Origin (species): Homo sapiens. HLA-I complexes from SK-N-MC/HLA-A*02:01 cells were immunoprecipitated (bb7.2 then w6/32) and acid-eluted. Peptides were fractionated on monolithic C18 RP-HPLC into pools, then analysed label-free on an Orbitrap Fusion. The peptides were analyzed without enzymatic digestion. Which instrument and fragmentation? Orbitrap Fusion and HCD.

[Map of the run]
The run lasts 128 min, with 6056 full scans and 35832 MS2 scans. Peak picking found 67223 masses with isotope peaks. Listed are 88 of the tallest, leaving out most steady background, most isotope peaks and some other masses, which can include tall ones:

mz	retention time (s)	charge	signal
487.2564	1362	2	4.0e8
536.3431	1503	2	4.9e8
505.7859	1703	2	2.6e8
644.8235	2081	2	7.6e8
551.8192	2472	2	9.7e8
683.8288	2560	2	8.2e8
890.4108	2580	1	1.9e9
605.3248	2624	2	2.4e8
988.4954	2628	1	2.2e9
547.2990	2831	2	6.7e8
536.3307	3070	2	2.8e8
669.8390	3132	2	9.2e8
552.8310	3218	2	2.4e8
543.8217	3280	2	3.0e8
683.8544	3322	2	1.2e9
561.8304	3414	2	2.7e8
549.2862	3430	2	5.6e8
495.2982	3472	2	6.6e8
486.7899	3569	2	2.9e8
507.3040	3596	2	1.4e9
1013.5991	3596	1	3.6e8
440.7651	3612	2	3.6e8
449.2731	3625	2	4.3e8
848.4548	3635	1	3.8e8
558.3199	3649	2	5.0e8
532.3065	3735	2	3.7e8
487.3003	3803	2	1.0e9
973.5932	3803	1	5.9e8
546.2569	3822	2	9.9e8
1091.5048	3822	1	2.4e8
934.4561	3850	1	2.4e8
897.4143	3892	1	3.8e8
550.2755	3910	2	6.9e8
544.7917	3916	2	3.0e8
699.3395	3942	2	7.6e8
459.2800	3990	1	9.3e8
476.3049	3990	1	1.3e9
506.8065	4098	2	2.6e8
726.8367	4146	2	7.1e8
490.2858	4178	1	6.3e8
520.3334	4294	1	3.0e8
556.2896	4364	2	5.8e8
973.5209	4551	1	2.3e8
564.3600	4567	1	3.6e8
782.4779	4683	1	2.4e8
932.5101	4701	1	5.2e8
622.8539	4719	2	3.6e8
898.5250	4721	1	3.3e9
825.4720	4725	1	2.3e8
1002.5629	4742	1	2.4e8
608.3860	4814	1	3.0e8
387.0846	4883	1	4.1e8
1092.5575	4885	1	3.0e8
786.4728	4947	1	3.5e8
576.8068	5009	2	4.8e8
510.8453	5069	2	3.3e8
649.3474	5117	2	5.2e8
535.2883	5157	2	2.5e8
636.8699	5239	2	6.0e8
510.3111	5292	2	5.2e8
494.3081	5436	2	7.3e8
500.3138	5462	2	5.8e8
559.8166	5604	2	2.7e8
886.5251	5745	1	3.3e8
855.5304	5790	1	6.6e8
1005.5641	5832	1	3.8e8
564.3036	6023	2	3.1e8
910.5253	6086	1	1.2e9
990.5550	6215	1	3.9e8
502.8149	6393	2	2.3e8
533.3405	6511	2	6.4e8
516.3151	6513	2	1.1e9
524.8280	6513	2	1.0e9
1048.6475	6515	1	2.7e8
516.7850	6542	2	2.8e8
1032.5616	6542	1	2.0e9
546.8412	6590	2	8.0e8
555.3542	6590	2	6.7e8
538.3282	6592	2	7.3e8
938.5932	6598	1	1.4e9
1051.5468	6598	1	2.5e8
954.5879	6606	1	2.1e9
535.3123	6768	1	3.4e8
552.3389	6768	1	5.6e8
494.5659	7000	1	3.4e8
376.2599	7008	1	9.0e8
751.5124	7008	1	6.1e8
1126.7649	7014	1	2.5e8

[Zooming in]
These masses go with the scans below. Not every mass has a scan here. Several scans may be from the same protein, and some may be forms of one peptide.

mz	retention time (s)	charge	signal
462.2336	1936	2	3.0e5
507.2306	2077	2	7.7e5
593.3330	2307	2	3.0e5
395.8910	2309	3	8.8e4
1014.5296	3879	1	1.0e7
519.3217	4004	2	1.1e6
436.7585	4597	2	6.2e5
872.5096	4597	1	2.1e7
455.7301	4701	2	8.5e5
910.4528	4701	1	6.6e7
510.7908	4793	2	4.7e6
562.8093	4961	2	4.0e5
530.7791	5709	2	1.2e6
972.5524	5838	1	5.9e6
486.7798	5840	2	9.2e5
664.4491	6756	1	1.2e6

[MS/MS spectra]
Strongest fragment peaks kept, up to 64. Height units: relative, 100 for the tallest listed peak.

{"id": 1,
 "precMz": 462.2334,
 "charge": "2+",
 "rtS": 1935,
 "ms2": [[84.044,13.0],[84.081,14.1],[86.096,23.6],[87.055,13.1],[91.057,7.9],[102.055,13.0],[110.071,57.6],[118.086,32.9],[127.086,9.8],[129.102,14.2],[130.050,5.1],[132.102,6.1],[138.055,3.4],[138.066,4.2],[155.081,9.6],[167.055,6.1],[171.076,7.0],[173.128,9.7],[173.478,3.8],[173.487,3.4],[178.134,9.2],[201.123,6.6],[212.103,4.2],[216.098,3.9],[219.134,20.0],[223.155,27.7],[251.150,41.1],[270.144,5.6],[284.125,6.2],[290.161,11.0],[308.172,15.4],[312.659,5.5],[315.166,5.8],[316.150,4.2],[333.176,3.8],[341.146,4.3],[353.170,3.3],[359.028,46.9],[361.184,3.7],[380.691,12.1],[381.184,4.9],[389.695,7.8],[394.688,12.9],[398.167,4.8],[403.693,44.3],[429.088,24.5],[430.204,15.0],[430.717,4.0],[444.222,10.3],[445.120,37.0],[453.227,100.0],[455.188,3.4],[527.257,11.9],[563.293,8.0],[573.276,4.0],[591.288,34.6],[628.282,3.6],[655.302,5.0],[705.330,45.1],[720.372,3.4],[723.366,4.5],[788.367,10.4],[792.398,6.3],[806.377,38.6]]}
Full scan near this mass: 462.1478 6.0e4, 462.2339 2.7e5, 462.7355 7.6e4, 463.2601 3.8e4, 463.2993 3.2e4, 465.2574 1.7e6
Annotated peaks: y1 = 118.09, y2 = 219.13, y3 = 333.18, b2 = 251.15, b3 = 308.17, b6 = 591.29, b7 = 705.33, b7++ = 353.17, b8 = 806.38, b8++ = 403.69, y2-H2O = 201.12, y3-H2O = 315.17, y3-NH3 = 316.15, y7-H2O = 655.30, b3-H2O = 290.16, b6-H2O = 573.28, b8-H2O = 788.37, b8-H2O++ = 394.69, a2 = 223.16, a6 = 563.29, p-H2O++ = 453.23, internal-GP-CO = 127.09, internal-GP = 155.08, internal-GPG = 212.10, internal-NT = 216.10, internal-PGE = 284.13, internal-GPGE = 341.15, internal-PGEN = 398.17, E-H2O immonium = 84.04, L/I immonium = 86.10, N immonium = 87.06, E immonium = 102.06, H immonium = 110.07
Ranking:
  HLGPGENTV | very high
From: Protein transport protein Sec16B (SEC16B, Q96JE7)

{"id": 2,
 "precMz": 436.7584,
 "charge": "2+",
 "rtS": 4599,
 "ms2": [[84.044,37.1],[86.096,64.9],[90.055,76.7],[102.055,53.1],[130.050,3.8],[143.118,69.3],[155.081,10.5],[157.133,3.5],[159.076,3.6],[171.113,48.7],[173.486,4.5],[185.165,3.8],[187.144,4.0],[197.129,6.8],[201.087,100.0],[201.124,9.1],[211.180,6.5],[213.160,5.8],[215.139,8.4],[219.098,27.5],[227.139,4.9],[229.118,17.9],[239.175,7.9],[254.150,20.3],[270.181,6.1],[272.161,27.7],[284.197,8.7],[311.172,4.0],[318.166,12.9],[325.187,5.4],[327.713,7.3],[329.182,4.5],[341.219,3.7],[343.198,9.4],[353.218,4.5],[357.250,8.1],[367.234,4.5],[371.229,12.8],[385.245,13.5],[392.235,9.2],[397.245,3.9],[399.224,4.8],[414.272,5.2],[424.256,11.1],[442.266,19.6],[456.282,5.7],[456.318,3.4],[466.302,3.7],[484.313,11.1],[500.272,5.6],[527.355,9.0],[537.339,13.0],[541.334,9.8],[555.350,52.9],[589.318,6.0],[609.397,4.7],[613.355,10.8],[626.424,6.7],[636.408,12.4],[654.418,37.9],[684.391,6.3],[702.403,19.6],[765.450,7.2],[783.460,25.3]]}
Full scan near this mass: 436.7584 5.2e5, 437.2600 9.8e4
Annotated peaks: y1 = 90.06, y2 = 219.10, y3 = 318.17, y6 = 589.32, y7 = 702.40, b2 = 171.11, b3 = 284.20, b4 = 385.25, b5 = 442.27, b6 = 555.35, b7 = 654.42, b8 = 783.46, y2-H2O = 201.09, y7-H2O = 684.39, b4-H2O = 367.23, b5-H2O = 424.26, b6-H2O = 537.34, b7-H2O = 636.41, b8-H2O = 765.45, a2 = 143.12, a4 = 357.25, a5 = 414.27, a6 = 527.36, a7 = 626.42, internal-TG = 159.08, internal-VL-CO = 185.17, internal-LT-CO = 187.14, internal-LT-H2O = 197.13, internal-VE-CO = 201.12, internal-VL = 213.16, internal-LT = 215.14, internal-VE = 229.12, internal-LTG-H2O = 254.15, internal-GLV = 270.18, internal-LTG = 272.16, internal-VLTG = 371.23, internal-GLVE = 399.22, E-H2O immonium = 84.04, L/I immonium = 86.10, E immonium = 102.06
Ranking:
  AVLTGLVEA | very high
From: Telomere length regulation protein TEL2 homolog (TELO2, Q9Y4R8)

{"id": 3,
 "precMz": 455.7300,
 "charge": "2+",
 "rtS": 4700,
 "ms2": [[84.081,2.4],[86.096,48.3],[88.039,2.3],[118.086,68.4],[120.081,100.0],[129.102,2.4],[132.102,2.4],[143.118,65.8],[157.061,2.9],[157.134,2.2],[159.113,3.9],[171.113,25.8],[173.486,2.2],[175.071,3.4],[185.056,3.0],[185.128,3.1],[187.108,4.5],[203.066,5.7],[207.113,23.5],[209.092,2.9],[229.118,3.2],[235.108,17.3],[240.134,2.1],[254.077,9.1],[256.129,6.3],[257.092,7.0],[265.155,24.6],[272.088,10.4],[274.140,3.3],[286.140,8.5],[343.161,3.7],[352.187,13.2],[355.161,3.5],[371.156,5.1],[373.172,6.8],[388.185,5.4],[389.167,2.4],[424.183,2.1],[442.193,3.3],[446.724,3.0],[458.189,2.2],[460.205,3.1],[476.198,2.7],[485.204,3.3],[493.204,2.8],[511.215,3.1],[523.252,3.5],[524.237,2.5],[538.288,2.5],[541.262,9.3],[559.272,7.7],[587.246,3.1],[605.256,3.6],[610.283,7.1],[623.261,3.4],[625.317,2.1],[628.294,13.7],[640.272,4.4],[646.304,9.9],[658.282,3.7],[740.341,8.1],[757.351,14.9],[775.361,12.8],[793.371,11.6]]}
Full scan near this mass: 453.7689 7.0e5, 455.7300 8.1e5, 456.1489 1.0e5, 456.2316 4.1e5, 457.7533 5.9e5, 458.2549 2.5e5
Annotated peaks: y1 = 118.09, y2 = 265.16, y3 = 352.19, y5 = 538.29, y6 = 625.32, y7 = 740.34, b2 = 171.11, b3 = 286.14, b4 = 373.17, b5 = 460.21, b6 = 559.27, b7 = 646.30, b8 = 793.37, b4-H2O = 355.16, b5-H2O = 442.19, b6-H2O = 541.26, b7-H2O = 628.29, b8-H2O = 775.36, a2 = 143.12, p-H2O++ = 446.72, internal-SS-H2O = 157.06, internal-SV-CO = 159.11, internal-SS = 175.07, internal-DS-H2O = 185.06, internal-SV = 187.11, internal-DS = 203.07, internal-SF-CO = 207.11, internal-LD = 229.12, internal-SF = 235.11, internal-SSV-H2O = 256.13, internal-SSV = 274.14, internal-DSSV = 389.17, L/I immonium = 86.10, D immonium = 88.04, F immonium = 120.08
Ranking:
  GLDSSVSFV | very high
From: Telomere length regulation protein TEL2 homolog (TELO2, Q9Y4R8)

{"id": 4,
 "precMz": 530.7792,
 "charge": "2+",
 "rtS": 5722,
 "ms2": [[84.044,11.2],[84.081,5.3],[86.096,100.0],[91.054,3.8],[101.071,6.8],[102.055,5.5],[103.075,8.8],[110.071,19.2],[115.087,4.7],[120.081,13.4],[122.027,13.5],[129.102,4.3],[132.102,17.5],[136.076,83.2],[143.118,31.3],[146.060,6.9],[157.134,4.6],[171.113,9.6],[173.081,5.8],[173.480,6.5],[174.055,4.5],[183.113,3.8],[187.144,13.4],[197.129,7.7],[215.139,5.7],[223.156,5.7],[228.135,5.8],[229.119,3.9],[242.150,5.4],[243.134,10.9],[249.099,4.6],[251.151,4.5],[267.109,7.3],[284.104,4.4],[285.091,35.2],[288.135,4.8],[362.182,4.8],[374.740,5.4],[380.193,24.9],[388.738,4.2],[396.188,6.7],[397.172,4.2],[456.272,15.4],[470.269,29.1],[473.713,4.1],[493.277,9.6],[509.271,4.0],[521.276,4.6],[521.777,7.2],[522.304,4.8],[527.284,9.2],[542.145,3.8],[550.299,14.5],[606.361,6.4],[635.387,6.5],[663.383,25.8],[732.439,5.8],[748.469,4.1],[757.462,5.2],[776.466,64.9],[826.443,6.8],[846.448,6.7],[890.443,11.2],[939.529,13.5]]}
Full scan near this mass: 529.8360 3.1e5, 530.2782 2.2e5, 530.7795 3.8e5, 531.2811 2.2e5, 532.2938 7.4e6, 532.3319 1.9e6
Annotated peaks: y1 = 122.03, y2 = 285.09, y7 = 890.44, b2 = 171.11, b5 = 550.30, b6 = 663.38, b7 = 776.47, b7++ = 388.74, b8 = 939.53, b8++ = 470.27, a2 = 143.12, a5 = 522.30, a6 = 635.39, a7 = 748.47, p-H2O++ = 521.78, internal-LE-CO = 215.14, internal-HI-CO = 223.16, internal-LE = 243.13, internal-EH-H2O = 249.10, internal-HI = 251.15, internal-EH = 267.11, internal-LEH-H2O = 362.18, internal-LEH = 380.19, internal-LLEH = 493.28, E-H2O immonium = 84.04, L/I immonium = 86.10, E immonium = 102.06, H immonium = 110.07, Y immonium = 136.08
Ranking:
  GLLEHILYC | very high
From: Short transient receptor potential channel 4-associated protein (TRPC4AP, Q8TEL6)

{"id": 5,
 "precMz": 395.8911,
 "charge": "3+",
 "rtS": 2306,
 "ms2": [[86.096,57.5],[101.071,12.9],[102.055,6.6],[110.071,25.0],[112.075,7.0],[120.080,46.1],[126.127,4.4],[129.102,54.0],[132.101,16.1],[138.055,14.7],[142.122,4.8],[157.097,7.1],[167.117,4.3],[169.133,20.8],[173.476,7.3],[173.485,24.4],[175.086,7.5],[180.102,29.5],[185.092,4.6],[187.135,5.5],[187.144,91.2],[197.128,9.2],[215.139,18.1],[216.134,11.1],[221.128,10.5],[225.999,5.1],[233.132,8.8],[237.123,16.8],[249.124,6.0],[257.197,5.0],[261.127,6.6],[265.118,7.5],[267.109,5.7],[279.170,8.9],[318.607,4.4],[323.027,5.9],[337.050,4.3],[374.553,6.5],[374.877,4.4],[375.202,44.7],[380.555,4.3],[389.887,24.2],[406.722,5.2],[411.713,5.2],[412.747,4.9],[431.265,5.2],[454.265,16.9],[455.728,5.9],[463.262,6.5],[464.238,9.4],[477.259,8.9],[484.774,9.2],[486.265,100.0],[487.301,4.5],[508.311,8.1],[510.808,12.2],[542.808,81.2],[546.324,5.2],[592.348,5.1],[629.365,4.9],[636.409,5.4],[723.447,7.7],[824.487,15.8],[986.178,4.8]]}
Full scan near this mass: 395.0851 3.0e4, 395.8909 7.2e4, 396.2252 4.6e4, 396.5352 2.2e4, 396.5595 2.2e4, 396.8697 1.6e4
Annotated peaks: y1 = 132.10, y2 = 279.17, y4 = 508.31, y5 = 636.41, y6 = 723.45, y7 = 824.49, y7++ = 412.75, y8++ = 486.27, y9++ = 542.81, b2 = 215.14, y8-CH4SO++ = 454.27, y8-H2O++ = 477.26, y9-CH4SO++ = 510.81, b2-H2O = 197.13, a2 = 187.14, p-H2O+++ = 389.89, internal-SK = 216.13, internal-TF-CO = 221.13, internal-LM(+15.99)-CO = 233.13, internal-TF = 249.12, internal-KK = 257.20, internal-LM(+15.99) = 261.13, L/I immonium = 86.10, F immonium = 120.08
Ranking:
  TLM(+15.99)TSKKTFL | very high
From: Short transient receptor potential channel 4-associated protein (TRPC4AP, Q8TEL6)

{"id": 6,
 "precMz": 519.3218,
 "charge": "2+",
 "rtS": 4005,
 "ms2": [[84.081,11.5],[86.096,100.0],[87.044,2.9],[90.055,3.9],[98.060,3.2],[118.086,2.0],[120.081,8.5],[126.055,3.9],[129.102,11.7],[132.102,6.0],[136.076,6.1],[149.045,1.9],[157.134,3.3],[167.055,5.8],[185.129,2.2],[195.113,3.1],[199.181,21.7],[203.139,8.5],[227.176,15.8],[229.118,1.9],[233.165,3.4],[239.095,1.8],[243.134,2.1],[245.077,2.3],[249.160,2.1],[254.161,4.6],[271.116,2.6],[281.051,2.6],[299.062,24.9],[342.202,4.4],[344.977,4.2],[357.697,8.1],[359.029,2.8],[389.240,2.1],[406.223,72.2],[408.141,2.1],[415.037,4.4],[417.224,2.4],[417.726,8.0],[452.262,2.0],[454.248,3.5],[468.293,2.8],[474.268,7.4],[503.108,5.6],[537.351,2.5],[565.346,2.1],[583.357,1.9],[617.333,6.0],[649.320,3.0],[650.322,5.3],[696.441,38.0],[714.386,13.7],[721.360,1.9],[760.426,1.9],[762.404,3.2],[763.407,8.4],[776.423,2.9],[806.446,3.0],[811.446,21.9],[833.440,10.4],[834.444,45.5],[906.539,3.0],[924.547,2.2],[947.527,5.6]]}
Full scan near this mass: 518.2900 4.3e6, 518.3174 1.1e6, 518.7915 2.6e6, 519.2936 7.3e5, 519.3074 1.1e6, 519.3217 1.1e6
Annotated peaks: y1 = 132.10, y6 = 696.44, y8 = 924.55, b2 = 227.18, b3 = 342.20, b8 = 906.54, b7-NH3 = 776.42, a2 = 199.18, internal-PRPT = 452.26, internal-RPTI = 468.29, internal-PRPTI = 565.35, L/I immonium = 86.10
Ranking:
  ILDPRPTII | low
  LLDLHKSLV | very low
From: Gephyrin (GPHN, Q9NQX3), if the peptide is right

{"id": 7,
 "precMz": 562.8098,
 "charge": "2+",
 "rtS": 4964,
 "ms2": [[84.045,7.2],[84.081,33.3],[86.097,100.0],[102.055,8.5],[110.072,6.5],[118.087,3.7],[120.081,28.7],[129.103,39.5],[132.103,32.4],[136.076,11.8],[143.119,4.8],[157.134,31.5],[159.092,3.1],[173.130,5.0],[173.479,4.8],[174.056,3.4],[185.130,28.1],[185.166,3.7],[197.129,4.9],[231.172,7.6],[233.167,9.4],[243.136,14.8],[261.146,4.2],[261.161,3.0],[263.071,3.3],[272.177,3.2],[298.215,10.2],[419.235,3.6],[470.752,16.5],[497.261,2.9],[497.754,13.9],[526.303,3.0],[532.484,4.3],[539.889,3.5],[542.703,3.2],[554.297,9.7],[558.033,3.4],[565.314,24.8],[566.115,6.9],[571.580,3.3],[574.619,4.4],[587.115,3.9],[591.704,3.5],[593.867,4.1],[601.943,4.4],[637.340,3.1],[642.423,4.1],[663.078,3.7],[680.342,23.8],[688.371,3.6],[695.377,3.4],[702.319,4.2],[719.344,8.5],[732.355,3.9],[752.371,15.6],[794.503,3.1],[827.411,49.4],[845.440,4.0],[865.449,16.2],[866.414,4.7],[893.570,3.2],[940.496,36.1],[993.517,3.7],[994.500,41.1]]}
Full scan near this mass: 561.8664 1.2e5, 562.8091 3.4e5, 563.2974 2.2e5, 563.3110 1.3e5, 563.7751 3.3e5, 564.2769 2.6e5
Annotated peaks: y1 = 132.10, y4 = 565.31, y5 = 680.34, y6 = 827.41, y7 = 940.50, y7++ = 470.75, b2 = 185.13, b3 = 298.22, b8 = 993.52, b8++ = 497.26, a2 = 157.13, p-NH3++ = 554.30, internal-LF-CO = 233.17, internal-LF = 261.16, L/I immonium = 86.10, F immonium = 120.08, Y immonium = 136.08
Ranking:
  ALLFDNRYL | very high
From: F-box/WD repeat-containing protein 2 (FBXW2, Q9UKT8)
Likely also present: KLTFM(+15.99)DLEL, charge 2, m/z 563.30; its peaks: y2 = 261.15, b5 = 637.34, b6 = 752.37, b7 = 865.45, b8 = 994.50

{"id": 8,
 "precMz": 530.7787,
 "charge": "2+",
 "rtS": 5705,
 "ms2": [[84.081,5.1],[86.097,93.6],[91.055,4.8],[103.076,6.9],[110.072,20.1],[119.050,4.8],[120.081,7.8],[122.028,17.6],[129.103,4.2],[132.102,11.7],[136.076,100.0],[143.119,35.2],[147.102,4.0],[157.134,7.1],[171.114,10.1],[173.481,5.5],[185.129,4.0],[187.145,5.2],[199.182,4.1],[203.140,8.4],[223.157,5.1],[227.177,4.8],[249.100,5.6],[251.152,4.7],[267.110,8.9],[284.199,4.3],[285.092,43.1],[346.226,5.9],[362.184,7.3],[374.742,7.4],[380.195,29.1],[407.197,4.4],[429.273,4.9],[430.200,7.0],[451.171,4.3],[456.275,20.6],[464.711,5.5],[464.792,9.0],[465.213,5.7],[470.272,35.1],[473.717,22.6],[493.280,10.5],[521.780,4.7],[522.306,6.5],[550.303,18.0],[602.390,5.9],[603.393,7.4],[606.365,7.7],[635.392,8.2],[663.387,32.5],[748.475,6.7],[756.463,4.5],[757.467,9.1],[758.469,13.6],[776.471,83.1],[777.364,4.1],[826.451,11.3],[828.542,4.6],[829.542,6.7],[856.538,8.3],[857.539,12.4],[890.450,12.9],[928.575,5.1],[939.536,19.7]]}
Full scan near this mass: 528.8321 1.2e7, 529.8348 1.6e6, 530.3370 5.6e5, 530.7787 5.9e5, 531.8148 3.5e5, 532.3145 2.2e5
Same precursor as scan 4 and at about the same time. Recurring here: that scan's b5, b6, b7, b8, b8++, y1, y2 and y7.
Annotated peaks: y1 = 122.03, y2 = 285.09, y6 = 777.36, y7 = 890.45, b2 = 171.11, b3 = 284.20, b5 = 550.30, b6 = 663.39, b7 = 776.47, b8 = 939.54, b8++ = 470.27, a2 = 143.12, a5 = 522.31, a6 = 635.39, a7 = 748.48, p-H2O++ = 521.78, internal-LL-CO = 199.18, internal-HI-CO = 223.16, internal-LL = 227.18, internal-EH-H2O = 249.10, internal-HI = 251.15, internal-EH = 267.11, internal-LEH-H2O = 362.18, internal-LEH = 380.20, internal-LLEH = 493.28, L/I immonium = 86.10, H immonium = 110.07, Y immonium = 136.08
Ranking:
  GLLEHILYC | very high
From: Short transient receptor potential channel 4-associated protein (TRPC4AP, Q8TEL6)

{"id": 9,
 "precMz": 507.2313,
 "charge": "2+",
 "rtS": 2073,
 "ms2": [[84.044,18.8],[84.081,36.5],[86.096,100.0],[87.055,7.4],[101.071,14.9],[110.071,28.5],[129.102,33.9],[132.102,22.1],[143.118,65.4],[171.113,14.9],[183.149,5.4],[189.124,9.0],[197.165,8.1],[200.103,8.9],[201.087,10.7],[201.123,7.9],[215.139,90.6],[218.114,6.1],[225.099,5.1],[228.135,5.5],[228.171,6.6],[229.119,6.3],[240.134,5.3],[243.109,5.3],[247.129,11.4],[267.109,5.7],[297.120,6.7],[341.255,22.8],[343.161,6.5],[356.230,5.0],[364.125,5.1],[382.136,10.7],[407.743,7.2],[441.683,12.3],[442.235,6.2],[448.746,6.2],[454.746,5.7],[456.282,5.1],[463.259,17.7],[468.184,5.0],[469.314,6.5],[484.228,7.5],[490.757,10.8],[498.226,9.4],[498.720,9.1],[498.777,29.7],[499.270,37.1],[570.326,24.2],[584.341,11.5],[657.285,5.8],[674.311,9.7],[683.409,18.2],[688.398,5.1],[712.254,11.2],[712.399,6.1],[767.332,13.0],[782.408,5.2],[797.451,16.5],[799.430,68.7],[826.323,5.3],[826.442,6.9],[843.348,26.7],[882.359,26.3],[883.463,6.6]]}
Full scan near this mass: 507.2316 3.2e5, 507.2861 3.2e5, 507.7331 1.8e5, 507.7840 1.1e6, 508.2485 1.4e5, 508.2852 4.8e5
Annotated peaks: y1 = 132.10, y2 = 247.13, y7 = 843.35, b2 = 171.11, b7 = 767.33, b8 = 882.36, b8++ = 441.68, y2-H2O = 229.12, y7-NH3 = 826.32, a2 = 143.12, p-H2O++ = 498.23, p-NH3++ = 498.72, internal-DEH-H2O = 364.13, internal-DEH = 382.14, internal-HSQD = 468.18, E-H2O immonium = 84.04, L/I immonium = 86.10, Q immonium = 101.07, H immonium = 110.07
Ranking:
  GLDEHSQDL | moderate
  IGSDEHQDI | very low
From: DNA dC->dU-editing enzyme APOBEC-3G (APOBEC3G, Q9HC16), if the peptide is right
Likely also present: KVIDQQNGL, charge 2, m/z 507.78; its peaks: y2 = 189.12, b2 = 228.17, b3 = 341.26, b4 = 456.28, b5 = 584.34, y6 = 674.31, b6 = 712.40, b7 = 826.44, b8 = 883.46

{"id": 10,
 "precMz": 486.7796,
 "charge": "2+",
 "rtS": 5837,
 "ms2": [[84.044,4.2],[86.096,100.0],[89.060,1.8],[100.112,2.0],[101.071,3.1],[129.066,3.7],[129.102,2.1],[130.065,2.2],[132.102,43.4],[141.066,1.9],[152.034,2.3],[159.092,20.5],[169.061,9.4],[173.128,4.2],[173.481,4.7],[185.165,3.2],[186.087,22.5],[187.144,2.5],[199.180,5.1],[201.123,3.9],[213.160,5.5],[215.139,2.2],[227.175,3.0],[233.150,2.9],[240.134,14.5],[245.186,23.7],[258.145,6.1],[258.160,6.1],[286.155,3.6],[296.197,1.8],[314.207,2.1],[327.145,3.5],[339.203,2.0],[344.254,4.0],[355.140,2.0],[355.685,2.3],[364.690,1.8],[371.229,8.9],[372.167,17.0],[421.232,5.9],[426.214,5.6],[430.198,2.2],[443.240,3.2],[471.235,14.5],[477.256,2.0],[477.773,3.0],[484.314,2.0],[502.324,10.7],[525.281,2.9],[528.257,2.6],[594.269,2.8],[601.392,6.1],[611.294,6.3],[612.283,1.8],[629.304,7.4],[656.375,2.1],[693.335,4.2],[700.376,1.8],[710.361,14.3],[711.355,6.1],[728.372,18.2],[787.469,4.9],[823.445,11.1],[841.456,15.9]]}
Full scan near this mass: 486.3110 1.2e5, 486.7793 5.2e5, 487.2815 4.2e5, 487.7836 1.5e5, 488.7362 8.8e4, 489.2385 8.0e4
Annotated peaks: y1 = 132.10, y2 = 245.19, y3 = 344.25, y5 = 502.32, y6 = 601.39, y7 = 787.47, b2 = 186.09, b3 = 372.17, b4 = 471.24, b5 = 528.26, b6 = 629.30, b7 = 728.37, b8 = 841.46, y2-H2O = 227.18, y5-H2O = 484.31, b2-NH3 = 169.06, b3-NH3 = 355.14, b6-H2O = 611.29, b6-NH3 = 612.28, b7-H2O = 710.36, b8-H2O = 823.45, a4 = 443.24, a7 = 700.38, p-H2O++ = 477.77, internal-TV-CO = 173.13, internal-VL-CO = 185.17, internal-TV = 201.12, internal-VL = 213.16, internal-VGT-H2O = 240.13, internal-VGT = 258.15, internal-WV-CO = 258.16, internal-WV = 286.16, internal-TVL-H2O = 296.20, internal-TVL = 314.21, internal-GTVL = 371.23, Q-NH3 immonium = 84.04, L/I immonium = 86.10, Q immonium = 101.07, W immonium = 159.09
Ranking:
  GQWVGTVLL | very high
From: Oxysterol-binding protein-related protein 8 (OSBPL8, Q9BZF1) (or a close relative)

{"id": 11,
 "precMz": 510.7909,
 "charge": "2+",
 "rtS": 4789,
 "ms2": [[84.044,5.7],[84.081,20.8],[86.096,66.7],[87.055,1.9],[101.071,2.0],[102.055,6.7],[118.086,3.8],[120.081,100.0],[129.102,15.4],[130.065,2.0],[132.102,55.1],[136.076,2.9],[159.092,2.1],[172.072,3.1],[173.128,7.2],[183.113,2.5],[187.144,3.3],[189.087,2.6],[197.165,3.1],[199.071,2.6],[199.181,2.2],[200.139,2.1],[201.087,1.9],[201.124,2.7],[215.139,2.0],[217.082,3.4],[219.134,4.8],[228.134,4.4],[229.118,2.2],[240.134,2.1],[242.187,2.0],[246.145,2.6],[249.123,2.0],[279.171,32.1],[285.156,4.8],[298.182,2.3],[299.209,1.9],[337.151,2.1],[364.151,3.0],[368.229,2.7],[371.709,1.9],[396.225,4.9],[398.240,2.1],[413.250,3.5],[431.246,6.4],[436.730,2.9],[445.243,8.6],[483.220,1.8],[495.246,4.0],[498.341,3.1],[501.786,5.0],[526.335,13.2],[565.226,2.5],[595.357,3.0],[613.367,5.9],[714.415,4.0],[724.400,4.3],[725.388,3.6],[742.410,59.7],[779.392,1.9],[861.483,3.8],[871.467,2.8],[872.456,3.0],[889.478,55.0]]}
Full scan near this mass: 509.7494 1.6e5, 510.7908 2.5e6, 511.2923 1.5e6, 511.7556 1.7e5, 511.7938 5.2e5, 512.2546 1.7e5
Annotated peaks: y1 = 132.10, y2 = 279.17, y4 = 495.25, y7 = 779.39, b2 = 242.19, b3 = 299.21, b4 = 413.25, b5 = 526.34, b6 = 613.37, b7 = 742.41, b7++ = 371.71, b8 = 889.48, b8++ = 445.24, b4-NH3 = 396.23, b6-H2O = 595.36, b6-H2O++ = 298.18, b7-H2O = 724.40, b7-NH3 = 725.39, b8-H2O = 871.47, b8-NH3 = 872.46, b8-NH3++ = 436.73, a5 = 498.34, a7 = 714.42, a8 = 861.48, p-H2O++ = 501.79, internal-GN = 172.07, internal-LS-CO = 173.13, internal-LS-H2O = 183.11, internal-SE-CO = 189.09, internal-SE-H2O = 199.07, internal-NL-CO = 200.14, internal-LS = 201.12, internal-SE = 217.08, internal-NL = 228.13, internal-LGN = 285.16, internal-SEF = 364.15, internal-LGNL = 398.24, E-H2O immonium = 84.04, K-NH3 immonium = 84.08, L/I immonium = 86.10, N immonium = 87.06, E immonium = 102.06, F immonium = 120.08
Ranking:
  KLGNLSEFL | very high
From: Phosphorylase b kinase regulatory subunit alpha, liver isoform (PHKA2, P46019)

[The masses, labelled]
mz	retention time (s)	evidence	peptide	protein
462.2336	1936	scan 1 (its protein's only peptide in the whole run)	HLGPGENTV	SEC16B (rests on one peptide)
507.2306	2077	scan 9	GLDEHSQDL (uncertain)	APOBEC3G, if the peptide is right
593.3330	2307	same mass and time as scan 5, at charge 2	TLM(+15.99)TSKKTFL	TRPC4AP
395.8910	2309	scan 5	TLM(+15.99)TSKKTFL	TRPC4AP
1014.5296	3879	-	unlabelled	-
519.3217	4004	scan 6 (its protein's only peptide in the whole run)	ILDPRPTII (only a guess)	GPHN, if the peptide is right (rests on one peptide)
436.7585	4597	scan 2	AVLTGLVEA	TELO2
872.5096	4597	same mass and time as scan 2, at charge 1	AVLTGLVEA	TELO2
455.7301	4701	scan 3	GLDSSVSFV	TELO2
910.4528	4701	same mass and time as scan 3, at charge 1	GLDSSVSFV	TELO2
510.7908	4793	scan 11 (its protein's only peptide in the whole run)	KLGNLSEFL	PHKA2 (rests on one peptide)
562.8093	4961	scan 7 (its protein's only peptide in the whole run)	ALLFDNRYL	FBXW2 (rests on one peptide)
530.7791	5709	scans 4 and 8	GLLEHILYC	TRPC4AP
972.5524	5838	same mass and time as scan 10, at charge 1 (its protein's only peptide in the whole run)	GQWVGTVLL	OSBPL8 (or a close relative) (rests on one peptide)
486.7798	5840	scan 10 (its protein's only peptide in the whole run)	GQWVGTVLL	OSBPL8 (or a close relative) (rests on one peptide)
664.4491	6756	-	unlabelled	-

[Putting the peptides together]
- Scans 2 and 3: 2 peptides of Telomere length regulation protein TEL2 homolog (TELO2, Q9Y4R8). These scans cover residues 206-214 and 266-274 of its 837 residues.
- Scans 4, 5 and 8: 2 peptides of Short transient receptor potential channel 4-associated protein (TRPC4AP, Q8TEL6). These scans cover residues 196-205 and 559-567 of its 797 residues.